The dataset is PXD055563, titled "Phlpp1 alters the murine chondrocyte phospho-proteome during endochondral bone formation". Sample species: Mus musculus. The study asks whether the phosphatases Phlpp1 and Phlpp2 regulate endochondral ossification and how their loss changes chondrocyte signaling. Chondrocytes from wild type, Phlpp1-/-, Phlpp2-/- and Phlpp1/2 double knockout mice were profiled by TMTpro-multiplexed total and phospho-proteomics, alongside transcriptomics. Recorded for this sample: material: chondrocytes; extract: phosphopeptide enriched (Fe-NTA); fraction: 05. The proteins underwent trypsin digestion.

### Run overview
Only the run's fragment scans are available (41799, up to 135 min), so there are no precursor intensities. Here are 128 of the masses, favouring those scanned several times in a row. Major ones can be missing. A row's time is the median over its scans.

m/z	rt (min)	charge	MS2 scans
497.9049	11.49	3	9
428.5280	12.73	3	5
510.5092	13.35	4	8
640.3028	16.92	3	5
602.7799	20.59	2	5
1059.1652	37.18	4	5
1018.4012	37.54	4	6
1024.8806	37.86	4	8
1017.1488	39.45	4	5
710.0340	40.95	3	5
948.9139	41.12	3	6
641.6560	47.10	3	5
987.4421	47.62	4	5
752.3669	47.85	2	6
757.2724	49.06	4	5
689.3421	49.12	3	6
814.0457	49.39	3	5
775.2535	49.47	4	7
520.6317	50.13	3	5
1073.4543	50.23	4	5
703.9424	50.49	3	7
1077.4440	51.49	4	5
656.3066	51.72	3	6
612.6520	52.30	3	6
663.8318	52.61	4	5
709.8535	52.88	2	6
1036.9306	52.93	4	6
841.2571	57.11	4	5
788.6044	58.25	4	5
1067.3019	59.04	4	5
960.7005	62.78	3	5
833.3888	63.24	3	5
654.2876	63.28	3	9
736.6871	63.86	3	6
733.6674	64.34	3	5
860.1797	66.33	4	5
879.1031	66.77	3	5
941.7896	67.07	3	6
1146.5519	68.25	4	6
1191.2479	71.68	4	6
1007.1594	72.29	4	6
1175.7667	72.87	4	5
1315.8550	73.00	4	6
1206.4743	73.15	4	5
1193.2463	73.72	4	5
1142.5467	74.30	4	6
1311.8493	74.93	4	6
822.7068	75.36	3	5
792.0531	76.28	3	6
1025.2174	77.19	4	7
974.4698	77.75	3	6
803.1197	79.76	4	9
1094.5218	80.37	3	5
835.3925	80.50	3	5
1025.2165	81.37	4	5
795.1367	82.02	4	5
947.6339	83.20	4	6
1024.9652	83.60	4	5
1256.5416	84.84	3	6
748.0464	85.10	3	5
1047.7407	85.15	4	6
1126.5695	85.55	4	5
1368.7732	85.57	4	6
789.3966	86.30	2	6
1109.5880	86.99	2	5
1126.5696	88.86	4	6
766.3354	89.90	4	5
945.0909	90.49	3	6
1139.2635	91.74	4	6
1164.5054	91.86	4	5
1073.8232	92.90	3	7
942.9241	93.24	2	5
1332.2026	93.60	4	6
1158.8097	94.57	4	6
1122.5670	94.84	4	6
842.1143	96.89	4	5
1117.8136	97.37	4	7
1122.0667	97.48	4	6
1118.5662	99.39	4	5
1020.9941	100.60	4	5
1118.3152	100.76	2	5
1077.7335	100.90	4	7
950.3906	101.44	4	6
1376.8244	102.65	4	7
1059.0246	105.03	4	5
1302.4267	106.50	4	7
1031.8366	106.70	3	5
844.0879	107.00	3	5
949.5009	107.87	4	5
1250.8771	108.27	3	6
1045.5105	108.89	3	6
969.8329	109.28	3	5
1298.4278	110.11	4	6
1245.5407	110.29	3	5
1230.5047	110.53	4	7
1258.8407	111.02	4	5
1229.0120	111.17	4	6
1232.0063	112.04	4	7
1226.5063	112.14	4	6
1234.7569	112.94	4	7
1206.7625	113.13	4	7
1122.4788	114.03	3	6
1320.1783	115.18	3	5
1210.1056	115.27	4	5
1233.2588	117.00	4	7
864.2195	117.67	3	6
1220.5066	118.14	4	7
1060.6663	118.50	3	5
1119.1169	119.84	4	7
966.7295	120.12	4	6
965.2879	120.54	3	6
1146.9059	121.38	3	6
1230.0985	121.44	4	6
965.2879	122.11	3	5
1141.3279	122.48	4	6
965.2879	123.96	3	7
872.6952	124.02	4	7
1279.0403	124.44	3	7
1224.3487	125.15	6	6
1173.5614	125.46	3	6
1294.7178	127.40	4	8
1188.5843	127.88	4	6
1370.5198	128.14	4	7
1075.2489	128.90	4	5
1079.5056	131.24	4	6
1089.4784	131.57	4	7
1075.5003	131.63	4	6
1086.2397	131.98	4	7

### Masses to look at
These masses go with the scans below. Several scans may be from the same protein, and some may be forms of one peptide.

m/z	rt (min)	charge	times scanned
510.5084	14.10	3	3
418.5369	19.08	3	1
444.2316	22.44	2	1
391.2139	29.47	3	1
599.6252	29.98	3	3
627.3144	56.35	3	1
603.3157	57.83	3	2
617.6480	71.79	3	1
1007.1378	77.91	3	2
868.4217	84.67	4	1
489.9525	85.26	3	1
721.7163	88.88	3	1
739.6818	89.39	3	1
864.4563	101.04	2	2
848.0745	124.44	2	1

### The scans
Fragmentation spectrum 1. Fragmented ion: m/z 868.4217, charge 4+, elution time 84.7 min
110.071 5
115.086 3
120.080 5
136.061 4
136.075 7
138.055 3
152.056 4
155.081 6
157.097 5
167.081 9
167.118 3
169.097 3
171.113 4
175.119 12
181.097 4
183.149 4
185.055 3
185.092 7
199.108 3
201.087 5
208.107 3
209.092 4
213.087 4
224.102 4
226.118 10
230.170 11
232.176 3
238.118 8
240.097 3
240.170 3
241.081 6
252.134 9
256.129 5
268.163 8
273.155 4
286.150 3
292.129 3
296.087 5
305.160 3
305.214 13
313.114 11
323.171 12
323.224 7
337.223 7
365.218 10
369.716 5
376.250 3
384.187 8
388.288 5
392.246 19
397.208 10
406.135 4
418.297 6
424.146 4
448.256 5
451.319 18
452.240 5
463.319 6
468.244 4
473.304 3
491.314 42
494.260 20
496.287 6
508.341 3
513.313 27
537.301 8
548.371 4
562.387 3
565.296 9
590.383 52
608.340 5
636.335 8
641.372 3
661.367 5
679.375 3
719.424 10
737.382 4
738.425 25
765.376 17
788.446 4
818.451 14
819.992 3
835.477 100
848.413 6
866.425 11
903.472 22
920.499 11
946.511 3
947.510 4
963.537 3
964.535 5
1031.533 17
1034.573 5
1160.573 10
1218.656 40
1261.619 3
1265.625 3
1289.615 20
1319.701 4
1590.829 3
Rank 1: (+304.21)-SVVES(+79.97)DQEEPPGLEAAETPSAQPPQPLQR
ID confidence: near certain
Not ruled out: none found
From: Serine/threonine-protein kinase WNK2 (Wnk2, Q3UH66)
Ion assignments:
m/z 155.081: internal PG
m/z 157.097: internal PS-CO
m/z 167.081: internal PS-H2O
m/z 171.113: internal GL
m/z 175.119: y(1)
m/z 181.097: internal TP-H2O
m/z 185.092: internal PS
m/z 199.108: internal TP
m/z 201.087: internal EA
m/z 226.118: internal QP
m/z 238.118: internal PSA-H2O
m/z 252.134: internal PPG
m/z 256.129: internal PSA
m/z 268.163: internal PGL
m/z 286.150: y(2)-NH3
m/z 305.214: whole tag
m/z 323.171: internal QPP
m/z 365.218: internal PPGL
m/z 369.716: y(6)++
m/z 384.187: internal PSAQ
m/z 392.246: b(1)
m/z 397.208: internal PGLE
m/z 463.319: a(2)
m/z 468.244: internal PGLEA
m/z 473.304: b(2)-H2O
m/z 491.314: b(2)
m/z 494.260: internal PPGLE
m/z 496.287: y(4)-NH3
m/z 513.313: y(4)
m/z 562.387: a(3)
m/z 565.296: internal PPGLEA
m/z 590.383: b(3)
m/z 641.372: y(5)
m/z 661.367: internal PPQPLQ
m/z 719.424: b(4)
m/z 738.425: y(6)
m/z 788.446: b(5)-H3PO4
m/z 818.451: y(7)-NH3
m/z 835.477: y(7)
m/z 903.472: b(6)-H3PO4
m/z 946.511: y(8)-NH3
m/z 963.537: y(8)
m/z 1031.533: b(7)-H3PO4
m/z 1034.573: y(9)
m/z 1160.573: b(8)-H3PO4
m/z 1218.656: y(11)
m/z 1289.615: b(9)-H3PO4
m/z 1319.701: y(12)
m/z 1590.829: y(15)

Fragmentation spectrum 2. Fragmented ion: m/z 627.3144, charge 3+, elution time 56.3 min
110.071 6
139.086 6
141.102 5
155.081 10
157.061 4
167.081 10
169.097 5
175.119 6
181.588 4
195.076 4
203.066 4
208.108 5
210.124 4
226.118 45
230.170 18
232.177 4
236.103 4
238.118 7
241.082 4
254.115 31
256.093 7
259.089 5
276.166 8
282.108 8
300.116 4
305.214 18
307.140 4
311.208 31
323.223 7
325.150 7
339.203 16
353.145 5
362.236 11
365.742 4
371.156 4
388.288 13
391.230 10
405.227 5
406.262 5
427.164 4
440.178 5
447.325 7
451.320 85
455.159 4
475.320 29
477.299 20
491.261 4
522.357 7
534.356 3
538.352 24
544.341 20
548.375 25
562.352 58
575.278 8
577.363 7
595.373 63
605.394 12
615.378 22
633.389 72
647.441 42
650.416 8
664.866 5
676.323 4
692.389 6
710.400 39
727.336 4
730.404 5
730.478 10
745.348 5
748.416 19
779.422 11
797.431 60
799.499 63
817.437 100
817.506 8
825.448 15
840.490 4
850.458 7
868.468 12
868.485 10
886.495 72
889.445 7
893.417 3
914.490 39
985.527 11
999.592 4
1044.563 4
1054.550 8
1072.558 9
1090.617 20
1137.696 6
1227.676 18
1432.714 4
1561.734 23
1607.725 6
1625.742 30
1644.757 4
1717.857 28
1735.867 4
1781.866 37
Rank 1: (+304.21)-GLSADS(+79.97)PASDGSK(+304.21)
ID confidence: near certain
Not ruled out: none found
From: Proliferation marker protein Ki-67 (Mki67, E9PVX6)
Ion assignments:
m/z 141.102: internal PA-CO
m/z 169.097: internal PA
m/z 203.066: internal SD
m/z 305.214: whole tag
m/z 362.236: b(1)
m/z 371.156: internal PASD
m/z 447.325: a(2)
m/z 451.320: y(1)
m/z 475.320: b(2)
m/z 534.356: a(3)
m/z 538.352: y(2)
m/z 544.341: b(3)-H2O
m/z 562.352: b(3)
m/z 577.363: y(3)-H2O
m/z 595.373: y(3)
m/z 605.394: a(4)
m/z 615.378: b(4)-H2O
m/z 633.389: b(4)
m/z 692.389: y(4)-H2O
m/z 710.400: y(4)
m/z 730.404: b(5)-H2O
m/z 748.416: b(5)
m/z 779.422: y(5)-H2O
m/z 797.431: y(5)
m/z 817.437: b(6)-H3PO4
m/z 850.458: y(6)-H2O
m/z 868.468: y(6)
m/z 914.490: b(7)-H3PO4
m/z 985.527: b(8)-H3PO4
m/z 1072.558: b(9)-H3PO4

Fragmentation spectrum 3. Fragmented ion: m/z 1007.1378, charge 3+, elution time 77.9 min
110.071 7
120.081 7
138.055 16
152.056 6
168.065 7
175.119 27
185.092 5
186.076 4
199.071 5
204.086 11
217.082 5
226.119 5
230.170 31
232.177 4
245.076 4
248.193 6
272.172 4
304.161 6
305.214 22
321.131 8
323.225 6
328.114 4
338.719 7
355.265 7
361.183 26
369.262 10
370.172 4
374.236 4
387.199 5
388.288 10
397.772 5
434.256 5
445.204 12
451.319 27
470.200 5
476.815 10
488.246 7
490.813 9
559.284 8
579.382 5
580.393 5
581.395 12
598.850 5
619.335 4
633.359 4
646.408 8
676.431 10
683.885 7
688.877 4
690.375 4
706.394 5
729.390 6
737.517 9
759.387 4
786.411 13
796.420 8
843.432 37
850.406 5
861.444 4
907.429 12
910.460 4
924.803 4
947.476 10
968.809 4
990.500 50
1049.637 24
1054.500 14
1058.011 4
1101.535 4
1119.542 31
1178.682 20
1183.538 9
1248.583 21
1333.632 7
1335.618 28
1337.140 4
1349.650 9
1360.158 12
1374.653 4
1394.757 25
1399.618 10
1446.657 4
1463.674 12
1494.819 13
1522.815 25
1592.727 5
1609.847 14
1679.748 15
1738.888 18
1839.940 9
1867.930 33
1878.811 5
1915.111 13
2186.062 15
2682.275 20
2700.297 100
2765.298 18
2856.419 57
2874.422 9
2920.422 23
Rank 1: (+304.21)-K(+304.21)GWSES(+79.97)EQSEEFGGGIATM(+15.99)ER
ID confidence: very likely
Not ruled out: (+304.21)-K(+304.21)GWS(+79.97)ESEQSEEFGGGIATM(+15.99)ER [long shot]
The fragments leave the site open.
From: LIM domain and actin-binding protein 1 (Lima1, Q9ERG0)
Ion assignments, taking the likeliest candidate:
m/z 120.081: immonium F
m/z 175.119: y(1)
m/z 304.161: y(2)
m/z 305.214: whole tag
m/z 369.262: b(1)++
m/z 387.199: y(3)-CH4SO
m/z 397.772: b(2)++
m/z 488.246: y(4)-CH4SO
m/z 490.813: b(3)++
m/z 559.284: y(5)-CH4SO
m/z 598.850: b(5)++
m/z 633.359: b(6)-H3PO4++
m/z 729.390: y(7)-CH4SO
m/z 737.517: b(1)
m/z 786.411: y(8)-CH4SO
m/z 843.432: y(9)-CH4SO
m/z 850.406: y(8)
m/z 907.429: y(9)
m/z 990.500: y(10)-CH4SO
m/z 1049.637: b(4)-H2O
m/z 1054.500: y(10)
m/z 1119.542: y(11)-CH4SO
m/z 1178.682: b(5)-H2O
m/z 1183.538: y(11)
m/z 1248.583: y(12)-CH4SO
m/z 1335.618: y(13)-CH4SO
m/z 1394.757: b(7)-H3PO4
m/z 1399.618: y(13)
m/z 1463.674: y(14)-CH4SO
m/z 1522.815: b(8)-H3PO4
m/z 1592.727: y(15)-CH4SO
m/z 1609.847: b(9)-H3PO4
m/z 1738.888: b(10)-H3PO4
m/z 1867.930: b(11)-H3PO4
m/z 2186.062: b(15)-H3PO4

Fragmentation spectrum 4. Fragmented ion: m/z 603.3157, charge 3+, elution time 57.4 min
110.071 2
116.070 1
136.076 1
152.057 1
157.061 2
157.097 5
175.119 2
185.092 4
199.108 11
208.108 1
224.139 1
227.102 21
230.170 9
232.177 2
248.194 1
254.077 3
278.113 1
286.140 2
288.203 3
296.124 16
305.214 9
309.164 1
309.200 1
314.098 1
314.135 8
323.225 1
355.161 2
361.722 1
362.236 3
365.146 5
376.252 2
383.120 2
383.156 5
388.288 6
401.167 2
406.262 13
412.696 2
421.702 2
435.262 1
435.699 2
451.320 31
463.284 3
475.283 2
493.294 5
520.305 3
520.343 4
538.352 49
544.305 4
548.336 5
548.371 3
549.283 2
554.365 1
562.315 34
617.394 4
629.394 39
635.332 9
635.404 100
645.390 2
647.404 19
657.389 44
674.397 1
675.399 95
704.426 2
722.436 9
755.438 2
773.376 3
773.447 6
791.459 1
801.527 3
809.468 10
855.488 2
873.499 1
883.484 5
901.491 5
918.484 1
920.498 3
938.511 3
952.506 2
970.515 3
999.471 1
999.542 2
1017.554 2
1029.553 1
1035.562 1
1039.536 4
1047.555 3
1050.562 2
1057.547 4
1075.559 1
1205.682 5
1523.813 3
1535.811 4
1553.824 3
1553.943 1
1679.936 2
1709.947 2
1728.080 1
Rank 1: (+304.21)-TSS(+79.97)LPESSPSK(+304.21)
ID confidence: near certain
Not ruled out: none found
From: LIM domain and actin-binding protein 1 (Lima1, Q9ERG0)
Ion assignments:
m/z 157.097: internal SP-CO
m/z 185.092: internal SP
m/z 199.108: internal PE-CO
m/z 227.102: internal PE
m/z 296.124: internal PES-H2O
m/z 305.214: whole tag
m/z 309.200: y(3)-H2O++
m/z 314.135: internal PES
m/z 361.722: y(4)++
m/z 401.167: internal PESS
m/z 406.262: b(1)
m/z 451.320: y(1)
m/z 475.283: b(2)-H2O
m/z 493.294: b(2)
m/z 520.343: y(2)-H2O
m/z 538.352: y(2)
m/z 562.315: b(3)-H3PO4
m/z 617.394: y(3)-H2O
m/z 635.404: y(3)
m/z 675.399: b(4)-H3PO4
m/z 704.426: y(4)-H2O
m/z 722.436: y(4)
m/z 773.376: b(4)
m/z 791.459: y(5)-H2O
m/z 809.468: y(5)
m/z 901.491: b(6)-H3PO4
m/z 920.498: y(6)-H2O
m/z 938.511: y(6)
m/z 999.471: b(6)
m/z 1017.554: y(7)-H2O
m/z 1035.562: y(7)
m/z 1075.559: b(8)-H3PO4

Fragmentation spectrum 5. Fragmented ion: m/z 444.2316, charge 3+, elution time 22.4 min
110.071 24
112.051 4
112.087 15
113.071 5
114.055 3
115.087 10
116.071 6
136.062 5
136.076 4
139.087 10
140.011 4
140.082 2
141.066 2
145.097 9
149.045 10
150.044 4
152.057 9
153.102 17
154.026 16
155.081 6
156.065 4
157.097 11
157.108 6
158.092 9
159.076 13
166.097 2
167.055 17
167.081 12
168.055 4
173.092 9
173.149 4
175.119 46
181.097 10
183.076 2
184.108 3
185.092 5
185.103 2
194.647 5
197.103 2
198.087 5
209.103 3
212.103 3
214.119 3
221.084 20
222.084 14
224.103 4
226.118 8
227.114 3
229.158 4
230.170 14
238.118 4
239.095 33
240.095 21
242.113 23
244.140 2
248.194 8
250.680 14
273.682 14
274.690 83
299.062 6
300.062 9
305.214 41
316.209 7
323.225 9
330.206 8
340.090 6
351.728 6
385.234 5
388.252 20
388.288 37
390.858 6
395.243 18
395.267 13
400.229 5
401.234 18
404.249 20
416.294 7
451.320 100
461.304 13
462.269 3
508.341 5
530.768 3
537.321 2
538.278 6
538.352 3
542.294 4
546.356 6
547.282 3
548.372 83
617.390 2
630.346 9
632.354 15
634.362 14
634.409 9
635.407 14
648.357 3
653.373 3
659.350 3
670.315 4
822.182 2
Rank 1: (+42.01)-AAAEPDADPK(+304.21)
ID confidence: very likely
Not ruled out: none found
From: General transcription factor 3C polypeptide 5 (Gtf3c5, Q8R2T8)
Ion assignments:
m/z 114.055: b(1)
m/z 157.097: a(2)
m/z 167.081: b(2)-H2O
m/z 185.092: b(2)
m/z 238.118: b(3)-H2O
m/z 274.690: y(2)++
m/z 305.214: whole tag
m/z 451.320: y(1)
m/z 538.278: y(7)++
m/z 548.372: y(2)

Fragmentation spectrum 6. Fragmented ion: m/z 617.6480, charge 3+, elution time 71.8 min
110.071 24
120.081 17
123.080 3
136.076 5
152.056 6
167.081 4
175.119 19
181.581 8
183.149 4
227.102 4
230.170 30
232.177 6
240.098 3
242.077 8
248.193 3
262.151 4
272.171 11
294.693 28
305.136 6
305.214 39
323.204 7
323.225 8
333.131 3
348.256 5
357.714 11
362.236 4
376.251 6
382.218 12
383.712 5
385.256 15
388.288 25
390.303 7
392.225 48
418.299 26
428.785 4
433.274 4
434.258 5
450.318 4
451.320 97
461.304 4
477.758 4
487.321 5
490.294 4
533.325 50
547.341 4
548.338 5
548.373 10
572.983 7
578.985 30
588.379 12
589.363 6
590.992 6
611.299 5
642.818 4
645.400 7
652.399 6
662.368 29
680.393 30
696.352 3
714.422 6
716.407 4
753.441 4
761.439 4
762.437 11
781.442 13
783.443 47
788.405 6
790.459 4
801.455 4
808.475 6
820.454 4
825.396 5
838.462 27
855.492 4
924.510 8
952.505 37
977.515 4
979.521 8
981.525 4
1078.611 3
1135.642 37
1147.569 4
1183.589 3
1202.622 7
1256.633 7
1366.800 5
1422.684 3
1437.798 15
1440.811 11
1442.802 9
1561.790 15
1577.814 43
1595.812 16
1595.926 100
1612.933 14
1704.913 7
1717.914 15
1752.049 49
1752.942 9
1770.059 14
Rank 1: (+304.21)-LDFTGNSS(+79.97)GHK(+304.21)
ID confidence: near certain
Not ruled out: none found
From: Proliferation marker protein Ki-67 (Mki67, E9PVX6)
Ion assignments:
m/z 110.071: immonium H
m/z 120.081: immonium F
m/z 294.693: y(2)++
m/z 305.214: whole tag
m/z 323.204: y(3)++
m/z 357.714: y(4)-H3PO4++
m/z 390.303: a(1)
m/z 418.299: b(1)
m/z 451.320: y(1)
m/z 533.325: b(2)
m/z 588.379: y(2)
m/z 645.400: y(3)
m/z 652.399: a(3)
m/z 680.393: b(3)
m/z 714.422: y(4)-H3PO4
m/z 753.441: a(4)
m/z 781.442: b(4)
m/z 801.455: y(5)-H3PO4
m/z 820.454: b(5)-H2O
m/z 838.462: b(5)
m/z 924.510: a(6)
m/z 952.505: b(6)

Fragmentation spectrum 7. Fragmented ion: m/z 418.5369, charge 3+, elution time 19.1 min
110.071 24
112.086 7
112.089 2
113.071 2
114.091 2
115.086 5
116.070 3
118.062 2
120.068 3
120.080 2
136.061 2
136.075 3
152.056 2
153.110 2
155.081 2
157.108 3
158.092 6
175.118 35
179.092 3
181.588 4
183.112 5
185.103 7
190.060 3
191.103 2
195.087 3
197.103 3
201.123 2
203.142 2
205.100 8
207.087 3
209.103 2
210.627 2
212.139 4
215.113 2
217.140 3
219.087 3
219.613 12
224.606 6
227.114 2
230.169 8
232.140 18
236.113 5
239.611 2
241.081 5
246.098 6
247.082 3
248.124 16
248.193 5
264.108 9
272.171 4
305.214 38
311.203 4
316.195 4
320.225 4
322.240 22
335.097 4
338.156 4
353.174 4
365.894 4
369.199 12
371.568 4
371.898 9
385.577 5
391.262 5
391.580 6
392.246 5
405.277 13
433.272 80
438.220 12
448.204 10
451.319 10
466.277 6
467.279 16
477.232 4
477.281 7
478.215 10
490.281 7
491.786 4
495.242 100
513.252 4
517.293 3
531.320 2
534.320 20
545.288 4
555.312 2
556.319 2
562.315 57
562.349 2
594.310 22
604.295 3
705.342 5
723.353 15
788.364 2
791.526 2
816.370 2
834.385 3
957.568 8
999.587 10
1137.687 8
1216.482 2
Rank 1: (+304.21)-QEVGS(+79.97)HGR
ID confidence: near certain
Not ruled out: none found
From: Serine--tRNA ligase, cytoplasmic (Sars1, P26638)
Ion assignments:
m/z 110.071: immonium H
m/z 112.086: immonium R-NH3
m/z 157.108: y(1)-H2O
m/z 158.092: y(1)-NH3
m/z 175.118: y(1)
m/z 185.103: y(3)++
m/z 195.087: internal HG
m/z 215.113: y(2)-NH3
m/z 219.613: y(4)-H3PO4++
m/z 232.140: y(2)
m/z 248.124: y(5)-H3PO4++
m/z 305.214: whole tag
m/z 369.199: y(3)
m/z 405.277: a(1)
m/z 433.272: b(1)
m/z 438.220: y(4)-H3PO4
m/z 495.242: y(5)-H3PO4
m/z 534.320: a(2)
m/z 545.288: b(2)-NH3
m/z 562.315: b(2)
m/z 594.310: y(6)-H3PO4
m/z 723.353: y(7)-H3PO4

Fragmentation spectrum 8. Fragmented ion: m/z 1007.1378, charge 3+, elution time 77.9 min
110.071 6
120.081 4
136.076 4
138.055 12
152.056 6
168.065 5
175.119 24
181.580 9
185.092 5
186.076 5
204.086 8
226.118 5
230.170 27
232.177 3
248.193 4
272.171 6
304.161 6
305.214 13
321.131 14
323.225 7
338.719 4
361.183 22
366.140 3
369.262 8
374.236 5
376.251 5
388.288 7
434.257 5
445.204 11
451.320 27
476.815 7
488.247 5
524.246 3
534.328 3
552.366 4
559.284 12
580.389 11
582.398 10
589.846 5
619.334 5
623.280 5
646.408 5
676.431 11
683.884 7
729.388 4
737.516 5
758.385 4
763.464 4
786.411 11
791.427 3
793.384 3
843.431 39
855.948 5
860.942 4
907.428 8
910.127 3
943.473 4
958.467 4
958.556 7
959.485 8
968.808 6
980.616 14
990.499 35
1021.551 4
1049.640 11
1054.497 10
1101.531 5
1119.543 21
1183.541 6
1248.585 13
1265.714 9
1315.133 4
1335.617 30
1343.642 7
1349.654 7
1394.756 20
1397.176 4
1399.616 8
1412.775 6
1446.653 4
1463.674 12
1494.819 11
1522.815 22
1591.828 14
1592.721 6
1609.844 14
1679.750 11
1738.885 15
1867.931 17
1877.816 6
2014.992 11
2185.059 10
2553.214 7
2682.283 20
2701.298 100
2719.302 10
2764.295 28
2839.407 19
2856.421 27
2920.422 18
The same precursor as scan 3 and at about the same time. A modification may sit on another residue here, which would move the fragments between the two sites. The peaks in common include scan 3's b(1), b(1)++, y(1), y(2), y(9), y(10), y(11) and y(13).
Rank 1: (+304.21)-K(+304.21)GWS(+79.97)ESEQSEEFGGGIATM(+15.99)ER
ID confidence: likely
Not ruled out: (+304.21)-K(+304.21)GWSES(+79.97)EQSEEFGGGIATM(+15.99)ER [long shot]
The fragments leave the site open.
From: LIM domain and actin-binding protein 1 (Lima1, Q9ERG0)
Ion assignments, taking the likeliest candidate:
m/z 120.081: immonium F
m/z 175.119: y(1)
m/z 304.161: y(2)
m/z 305.214: whole tag
m/z 369.262: b(1)++
m/z 488.247: y(4)-CH4SO
m/z 559.284: y(5)-CH4SO
m/z 589.846: b(5)-H3PO4++
m/z 623.280: y(5)
m/z 729.388: y(7)-CH4SO
m/z 737.516: b(1)
m/z 786.411: y(8)-CH4SO
m/z 793.384: y(7)
m/z 843.431: y(9)-CH4SO
m/z 907.428: y(9)
m/z 980.616: b(3)
m/z 990.499: y(10)-CH4SO
m/z 1049.640: b(4)-H3PO4
m/z 1054.497: y(10)
m/z 1119.543: y(11)-CH4SO
m/z 1183.541: y(11)
m/z 1248.585: y(12)-CH4SO
m/z 1265.714: b(6)-H3PO4
m/z 1335.617: y(13)-CH4SO
m/z 1394.756: b(7)-H3PO4
m/z 1399.616: y(13)
m/z 1463.674: y(14)-CH4SO
m/z 1522.815: b(8)-H3PO4
m/z 1592.721: y(15)-CH4SO
m/z 1609.844: b(9)-H3PO4
m/z 1679.750: y(16)-CH4SO
m/z 1738.885: b(10)-H3PO4
m/z 1867.931: b(11)-H3PO4
m/z 2014.992: b(12)-H3PO4

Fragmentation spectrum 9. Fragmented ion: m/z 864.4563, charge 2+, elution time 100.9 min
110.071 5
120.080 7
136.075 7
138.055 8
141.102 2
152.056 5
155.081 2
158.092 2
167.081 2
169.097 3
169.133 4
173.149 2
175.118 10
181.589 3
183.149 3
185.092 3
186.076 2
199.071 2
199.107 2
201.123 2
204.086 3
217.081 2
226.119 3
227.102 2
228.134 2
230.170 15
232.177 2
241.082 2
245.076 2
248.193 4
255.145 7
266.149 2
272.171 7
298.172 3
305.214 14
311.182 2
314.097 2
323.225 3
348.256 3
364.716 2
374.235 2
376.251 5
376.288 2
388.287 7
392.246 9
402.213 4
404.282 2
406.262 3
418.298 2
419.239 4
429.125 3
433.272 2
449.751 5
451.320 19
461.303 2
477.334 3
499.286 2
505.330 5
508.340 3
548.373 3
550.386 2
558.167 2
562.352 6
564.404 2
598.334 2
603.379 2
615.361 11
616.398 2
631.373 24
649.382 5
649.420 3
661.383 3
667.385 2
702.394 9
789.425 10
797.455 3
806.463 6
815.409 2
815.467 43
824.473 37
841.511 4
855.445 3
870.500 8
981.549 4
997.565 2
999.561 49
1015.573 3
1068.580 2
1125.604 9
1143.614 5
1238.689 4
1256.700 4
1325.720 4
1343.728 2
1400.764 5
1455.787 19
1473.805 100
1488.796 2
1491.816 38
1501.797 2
Rank 1: (+304.21)-SLGS(+79.97)PLSSPVFPR
ID confidence: near certain
Not ruled out: none found
From: Desmin (Des, P31001)
Ion assignments:
m/z 120.080: immonium F
m/z 158.092: y(1)-NH3
m/z 175.118: y(1)
m/z 255.145: y(2)-NH3
m/z 272.171: y(2)
m/z 305.214: whole tag
m/z 392.246: b(1)
m/z 402.213: y(3)-NH3
m/z 419.239: y(3)
m/z 477.334: a(2)
m/z 505.330: b(2)
m/z 562.352: b(3)
m/z 598.334: y(5)-NH3
m/z 615.361: y(5)
m/z 631.373: b(4)-H3PO4
m/z 702.394: y(6)
m/z 789.425: y(7)
m/z 815.467: parent-H3PO4++
m/z 841.511: b(6)-H3PO4
m/z 855.445: parent-H2O++
m/z 981.549: y(9)-H2O
m/z 999.561: y(9)
m/z 1015.573: b(8)-H3PO4
m/z 1068.580: y(10)-H3PO4
m/z 1125.604: y(11)-H3PO4
m/z 1238.689: y(12)-H3PO4

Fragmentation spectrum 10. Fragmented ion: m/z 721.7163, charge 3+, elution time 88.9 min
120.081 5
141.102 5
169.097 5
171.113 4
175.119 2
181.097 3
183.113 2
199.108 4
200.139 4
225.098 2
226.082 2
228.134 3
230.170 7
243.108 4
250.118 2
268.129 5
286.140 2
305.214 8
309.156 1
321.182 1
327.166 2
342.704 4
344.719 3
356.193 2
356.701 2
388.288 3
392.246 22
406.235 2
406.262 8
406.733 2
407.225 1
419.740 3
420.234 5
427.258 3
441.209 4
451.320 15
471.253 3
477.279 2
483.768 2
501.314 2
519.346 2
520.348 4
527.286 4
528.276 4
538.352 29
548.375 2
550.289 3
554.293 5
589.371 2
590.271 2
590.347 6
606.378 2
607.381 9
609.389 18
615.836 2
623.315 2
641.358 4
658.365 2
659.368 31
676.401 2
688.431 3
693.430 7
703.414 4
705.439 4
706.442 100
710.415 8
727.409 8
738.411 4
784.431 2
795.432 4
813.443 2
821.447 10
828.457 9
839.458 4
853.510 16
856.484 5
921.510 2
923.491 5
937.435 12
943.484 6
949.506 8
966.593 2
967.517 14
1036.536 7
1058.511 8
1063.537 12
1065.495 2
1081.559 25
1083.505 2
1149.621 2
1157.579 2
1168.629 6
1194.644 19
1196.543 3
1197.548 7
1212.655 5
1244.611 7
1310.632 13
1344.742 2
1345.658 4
Rank 1: (+304.21)-SPTS(+79.97)PTQNLFPASK(+304.21)
ID confidence: near certain
Not ruled out: none found
From: Transcription factor SOX-6 (Sox6, P40645)
Ion assignments:
m/z 120.081: immonium F
m/z 141.102: internal PA-CO
m/z 169.097: internal PA
m/z 171.113: internal PT-CO
m/z 181.097: internal PT-H2O
m/z 199.108: internal PT
m/z 200.139: internal NL-CO
m/z 228.134: internal NL
m/z 243.108: internal QN
m/z 305.214: whole tag
m/z 309.156: internal PTQ-H2O
m/z 327.166: internal PTQ
m/z 344.719: y(4)-H2O++
m/z 356.193: internal QNL
m/z 392.246: b(1)
m/z 427.258: y(5)++
m/z 441.209: internal PTQN
m/z 451.320: y(1)
m/z 538.352: y(2)
m/z 554.293: internal PTQNL
m/z 590.347: b(3)
m/z 609.389: y(3)
m/z 659.368: b(4)-H3PO4
m/z 688.431: y(4)-H2O
m/z 706.442: y(4)
m/z 738.411: y(11)-H3PO4++
m/z 853.510: y(5)
m/z 937.435: b(6)-H2O
m/z 966.593: y(6)
m/z 1065.495: b(7)-H2O
m/z 1083.505: b(7)
m/z 1197.548: b(8)
m/z 1212.655: b(9)-H3PO4
m/z 1310.632: b(9)

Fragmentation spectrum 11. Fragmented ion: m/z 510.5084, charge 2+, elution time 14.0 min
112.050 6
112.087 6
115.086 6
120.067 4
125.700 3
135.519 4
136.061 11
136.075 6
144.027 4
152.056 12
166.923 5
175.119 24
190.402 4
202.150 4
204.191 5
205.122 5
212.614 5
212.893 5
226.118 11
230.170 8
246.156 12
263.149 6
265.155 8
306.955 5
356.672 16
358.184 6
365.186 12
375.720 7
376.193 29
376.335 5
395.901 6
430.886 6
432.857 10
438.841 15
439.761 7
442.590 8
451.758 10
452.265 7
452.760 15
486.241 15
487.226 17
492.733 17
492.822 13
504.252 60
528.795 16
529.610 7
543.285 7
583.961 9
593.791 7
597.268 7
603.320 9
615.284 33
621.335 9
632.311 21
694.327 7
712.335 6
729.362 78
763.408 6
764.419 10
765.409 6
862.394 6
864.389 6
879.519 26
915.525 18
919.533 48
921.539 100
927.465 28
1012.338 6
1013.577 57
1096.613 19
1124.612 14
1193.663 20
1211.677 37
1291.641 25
Rank 1: unassigned

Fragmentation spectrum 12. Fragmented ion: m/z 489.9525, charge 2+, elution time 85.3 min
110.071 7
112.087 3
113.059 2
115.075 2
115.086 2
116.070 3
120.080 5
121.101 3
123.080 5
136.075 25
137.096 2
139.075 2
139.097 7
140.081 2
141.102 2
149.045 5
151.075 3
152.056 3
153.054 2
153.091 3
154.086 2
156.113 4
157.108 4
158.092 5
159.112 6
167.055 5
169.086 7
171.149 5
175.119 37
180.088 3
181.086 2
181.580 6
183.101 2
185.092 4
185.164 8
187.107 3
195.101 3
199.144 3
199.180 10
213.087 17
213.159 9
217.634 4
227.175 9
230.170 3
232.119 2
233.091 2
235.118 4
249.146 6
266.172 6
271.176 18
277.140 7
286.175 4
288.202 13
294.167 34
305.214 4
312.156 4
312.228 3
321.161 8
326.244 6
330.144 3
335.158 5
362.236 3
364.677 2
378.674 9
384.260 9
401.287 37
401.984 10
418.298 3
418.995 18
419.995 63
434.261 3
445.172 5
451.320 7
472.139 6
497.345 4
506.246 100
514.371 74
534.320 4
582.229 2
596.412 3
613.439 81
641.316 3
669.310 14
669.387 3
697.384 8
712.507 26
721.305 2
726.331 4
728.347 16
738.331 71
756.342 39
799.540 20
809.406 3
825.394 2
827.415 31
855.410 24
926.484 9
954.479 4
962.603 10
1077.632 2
Rank 1: no confident match

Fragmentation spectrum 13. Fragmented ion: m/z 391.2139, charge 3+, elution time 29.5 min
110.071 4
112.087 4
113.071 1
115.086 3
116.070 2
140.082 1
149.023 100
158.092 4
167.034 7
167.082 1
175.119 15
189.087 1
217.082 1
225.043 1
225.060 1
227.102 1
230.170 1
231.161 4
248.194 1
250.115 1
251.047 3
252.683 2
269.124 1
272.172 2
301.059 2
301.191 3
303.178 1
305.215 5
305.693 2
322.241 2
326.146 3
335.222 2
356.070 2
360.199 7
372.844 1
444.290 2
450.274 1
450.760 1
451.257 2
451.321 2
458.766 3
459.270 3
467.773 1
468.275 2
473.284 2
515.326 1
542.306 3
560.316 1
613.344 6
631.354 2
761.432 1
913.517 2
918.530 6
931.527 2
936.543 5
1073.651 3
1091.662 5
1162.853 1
Rank 1: (+304.21)-RAS(+79.97)LGQR
ID confidence: near certain
Not ruled out: none found
From: GTP-binding protein REM 1 (Rem1, O35929)
Ion assignments:
m/z 112.087: immonium R-NH3
m/z 158.092: y(1)-NH3
m/z 175.119: y(1)
m/z 231.161: b(1)++
m/z 301.191: b(3)-H3PO4++
m/z 303.178: y(2)
m/z 305.215: whole tag
m/z 360.199: y(3)
m/z 450.274: b(6)-H3PO4++
m/z 473.284: y(4)
m/z 515.326: b(2)-NH3
m/z 542.306: y(5)-H3PO4
m/z 613.344: y(6)-H3PO4

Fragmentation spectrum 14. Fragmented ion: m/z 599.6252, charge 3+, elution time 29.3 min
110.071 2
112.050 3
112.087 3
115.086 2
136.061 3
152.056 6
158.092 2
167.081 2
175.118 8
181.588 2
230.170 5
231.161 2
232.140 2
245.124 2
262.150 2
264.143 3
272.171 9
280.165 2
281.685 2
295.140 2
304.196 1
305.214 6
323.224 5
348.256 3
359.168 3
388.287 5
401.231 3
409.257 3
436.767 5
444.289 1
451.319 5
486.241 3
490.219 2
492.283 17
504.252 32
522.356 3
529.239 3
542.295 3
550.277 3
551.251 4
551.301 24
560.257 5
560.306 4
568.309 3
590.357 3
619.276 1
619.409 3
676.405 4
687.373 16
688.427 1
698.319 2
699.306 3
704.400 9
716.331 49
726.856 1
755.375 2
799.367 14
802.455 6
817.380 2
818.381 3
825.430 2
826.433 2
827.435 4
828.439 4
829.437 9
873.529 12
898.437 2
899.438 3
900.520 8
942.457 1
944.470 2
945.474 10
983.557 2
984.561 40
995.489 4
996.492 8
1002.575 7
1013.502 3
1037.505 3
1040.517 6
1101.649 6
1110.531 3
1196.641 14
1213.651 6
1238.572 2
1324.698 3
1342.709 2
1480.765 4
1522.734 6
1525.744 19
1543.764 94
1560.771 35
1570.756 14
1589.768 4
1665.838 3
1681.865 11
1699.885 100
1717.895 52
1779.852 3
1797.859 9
Rank 1: (+304.21)-RENPVT(+79.97)PDQNSR
ID confidence: near certain
Not ruled out: none found
From: Proliferation marker protein Ki-67 (Mki67, E9PVX6)
Ion assignments:
m/z 112.087: immonium R-NH3
m/z 158.092: y(1)-NH3
m/z 175.118: y(1)
m/z 231.161: b(1)++
m/z 245.124: y(2)-NH3
m/z 262.150: y(2)
m/z 305.214: whole tag
m/z 359.168: y(3)-NH3
m/z 401.231: b(4)++
m/z 486.241: y(4)-H2O
m/z 492.283: b(6)-H3PO4++
m/z 504.252: y(4)
m/z 590.357: b(2)
m/z 619.276: y(5)
m/z 676.405: a(3)
m/z 687.373: b(3)-NH3
m/z 698.319: y(6)-H2O
m/z 699.306: y(6)-NH3
m/z 704.400: b(3)
m/z 716.331: y(6)
m/z 799.367: y(7)-H3PO4
m/z 898.437: y(8)-H3PO4
m/z 900.520: b(5)
m/z 983.557: b(6)-H3PO4
m/z 995.489: y(9)-H3PO4
m/z 1238.572: y(11)-H3PO4

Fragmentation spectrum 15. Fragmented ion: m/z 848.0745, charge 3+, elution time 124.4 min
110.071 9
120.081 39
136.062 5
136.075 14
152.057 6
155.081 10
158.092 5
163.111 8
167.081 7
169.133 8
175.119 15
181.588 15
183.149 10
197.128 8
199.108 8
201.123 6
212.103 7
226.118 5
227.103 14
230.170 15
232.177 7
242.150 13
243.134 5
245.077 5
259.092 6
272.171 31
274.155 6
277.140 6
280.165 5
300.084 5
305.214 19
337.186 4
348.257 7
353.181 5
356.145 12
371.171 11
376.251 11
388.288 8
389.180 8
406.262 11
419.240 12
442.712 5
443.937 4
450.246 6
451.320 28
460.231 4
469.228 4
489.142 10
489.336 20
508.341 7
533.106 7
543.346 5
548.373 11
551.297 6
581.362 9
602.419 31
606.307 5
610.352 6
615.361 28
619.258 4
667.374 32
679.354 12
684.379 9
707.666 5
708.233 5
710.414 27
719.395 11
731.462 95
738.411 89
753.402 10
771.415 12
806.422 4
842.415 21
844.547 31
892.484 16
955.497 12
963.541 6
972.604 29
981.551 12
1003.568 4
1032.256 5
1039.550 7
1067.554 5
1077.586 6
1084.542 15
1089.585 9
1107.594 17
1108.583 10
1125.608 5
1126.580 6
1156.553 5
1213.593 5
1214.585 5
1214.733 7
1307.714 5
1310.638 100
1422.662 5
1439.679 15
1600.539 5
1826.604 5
Against scan 9, this peptide measures about 814.30 Da heavier. The peaks in common include scan 9's y(1), y(2), y(3) and y(5).
Rank 1: (+304.21)-TFGGAPGFSLGS(+79.97)PLSS(+79.97)PVFPR
ID confidence: likely
Not ruled out: (+304.21)-TFGGAPGFS(+79.97)LGSPLSS(+79.97)PVFPR [long shot]
The fragments leave the site open.
From: Desmin (Des, P31001)
Ion assignments, taking the likeliest candidate:
m/z 120.081: immonium F
m/z 158.092: y(1)-NH3
m/z 175.119: y(1)
m/z 226.118: internal GAP
m/z 272.171: y(2)
m/z 305.214: whole tag
m/z 389.180: internal PGFS
m/z 406.262: b(1)
m/z 419.240: y(3)
m/z 610.352: b(3)
m/z 615.361: y(5)
m/z 667.374: b(4)
m/z 684.379: y(6)-H3PO4
m/z 710.414: a(5)
m/z 738.411: b(5)
m/z 771.415: y(7)-H3PO4
m/z 892.484: b(7)
m/z 981.551: y(9)-H3PO4
m/z 1039.550: b(8)
m/z 1108.583: b(9)-H2O
m/z 1126.580: b(9)

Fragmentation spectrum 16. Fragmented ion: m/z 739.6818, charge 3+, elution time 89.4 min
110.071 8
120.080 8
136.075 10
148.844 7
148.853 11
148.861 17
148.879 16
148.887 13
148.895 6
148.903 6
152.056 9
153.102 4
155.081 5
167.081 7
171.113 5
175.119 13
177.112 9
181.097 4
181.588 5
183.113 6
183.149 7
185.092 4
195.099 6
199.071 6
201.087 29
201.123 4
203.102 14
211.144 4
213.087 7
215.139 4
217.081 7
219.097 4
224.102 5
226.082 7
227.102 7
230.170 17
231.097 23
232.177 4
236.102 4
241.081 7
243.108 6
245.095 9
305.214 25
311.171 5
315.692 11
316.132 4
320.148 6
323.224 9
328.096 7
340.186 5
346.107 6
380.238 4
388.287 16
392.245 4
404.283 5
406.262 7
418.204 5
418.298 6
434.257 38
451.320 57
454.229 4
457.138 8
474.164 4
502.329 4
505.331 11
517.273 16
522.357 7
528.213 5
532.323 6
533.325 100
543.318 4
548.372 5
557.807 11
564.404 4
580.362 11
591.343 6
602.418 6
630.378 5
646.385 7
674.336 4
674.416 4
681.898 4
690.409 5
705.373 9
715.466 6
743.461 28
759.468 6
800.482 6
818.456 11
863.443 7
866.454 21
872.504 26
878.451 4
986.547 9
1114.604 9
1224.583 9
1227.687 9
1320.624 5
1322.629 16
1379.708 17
Rank 1: (+304.21)-EVPLENQLQS(+79.97)M(+15.99)EVTEA
ID confidence: very likely
Not ruled out: (+304.21)-EVPLENQLQSM(+15.99)EVT(+79.97)EA [long shot]
The fragments leave the site open.
From: Serine--tRNA ligase, cytoplasmic (Sars1, P26638)
Ion assignments, taking the likeliest candidate:
m/z 201.087: y(2)-H2O
m/z 219.097: y(2)
m/z 305.214: whole tag
m/z 320.148: y(3)
m/z 340.186: internal PLE
m/z 406.262: a(1)
m/z 434.257: b(1)
m/z 454.229: internal PLEN
m/z 505.331: a(2)
m/z 533.325: b(2)
m/z 630.378: b(3)
m/z 715.466: a(4)
m/z 743.461: b(4)
m/z 872.504: b(5)
m/z 986.547: b(6)
m/z 1114.604: b(7)
m/z 1227.687: b(8)

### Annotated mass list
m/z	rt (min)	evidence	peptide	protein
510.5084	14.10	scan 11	unknown	-
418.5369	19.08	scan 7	(+304.21)-QEVGS(+79.97)HGR	Sars1
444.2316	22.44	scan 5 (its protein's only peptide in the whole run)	(+42.01)-AAAEPDADPK(+304.21)	Gtf3c5 (rests on one peptide)
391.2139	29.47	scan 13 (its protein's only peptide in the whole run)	(+304.21)-RAS(+79.97)LGQR	Rem1 (rests on one peptide)
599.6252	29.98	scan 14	(+304.21)-RENPVT(+79.97)PDQNSR	Mki67
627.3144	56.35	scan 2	(+304.21)-GLSADS(+79.97)PASDGSK(+304.21)	Mki67
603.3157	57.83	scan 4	(+304.21)-TSS(+79.97)LPESSPSK(+304.21)	Lima1
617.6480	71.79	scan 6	(+304.21)-LDFTGNSS(+79.97)GHK(+304.21)	Mki67
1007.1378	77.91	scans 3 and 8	(+304.21)-K(+304.21)GWSES(+79.97)EQSEEFGGGIATM(+15.99)ER (site uncertain)	Lima1
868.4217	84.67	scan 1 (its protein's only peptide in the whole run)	(+304.21)-SVVES(+79.97)DQEEPPGLEAAETPSAQPPQPLQR	Wnk2 (rests on one peptide)
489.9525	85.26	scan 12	unknown	-
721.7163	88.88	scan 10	(+304.21)-SPTS(+79.97)PTQNLFPASK(+304.21)	Sox6
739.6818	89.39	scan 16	(+304.21)-EVPLENQLQS(+79.97)M(+15.99)EVTEA (site uncertain)	Sars1
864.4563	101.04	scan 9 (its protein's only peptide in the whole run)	(+304.21)-SLGS(+79.97)PLSSPVFPR	Des (rests on one peptide)
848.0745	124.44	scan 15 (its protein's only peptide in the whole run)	(+304.21)-TFGGAPGFSLGS(+79.97)PLSS(+79.97)PVFPR (site uncertain)	Des (rests on one peptide)

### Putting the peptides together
- Scans 2, 6 and 14: 3 peptides of Proliferation marker protein Ki-67 (Mki67, E9PVX6). These scans cover residues 157-169, 2010-2020 and 3016-3027 of its 3177 residues.
- Scans 3, 4 and 8: 2 peptides of LIM domain and actin-binding protein 1 (Lima1, Q9ERG0). These scans cover residues 365-375 and 612-632 of its 753 residues.
- Scans 7 and 16: 2 peptides of Serine--tRNA ligase, cytoplasmic (Sars1, P26638). These scans cover residues 303-310 and 497-512 of its 512 residues.
- Scans 9 and 15: 2 peptides of Desmin (Des, P31001). These scans cover residues 17-37 of its 469 residues.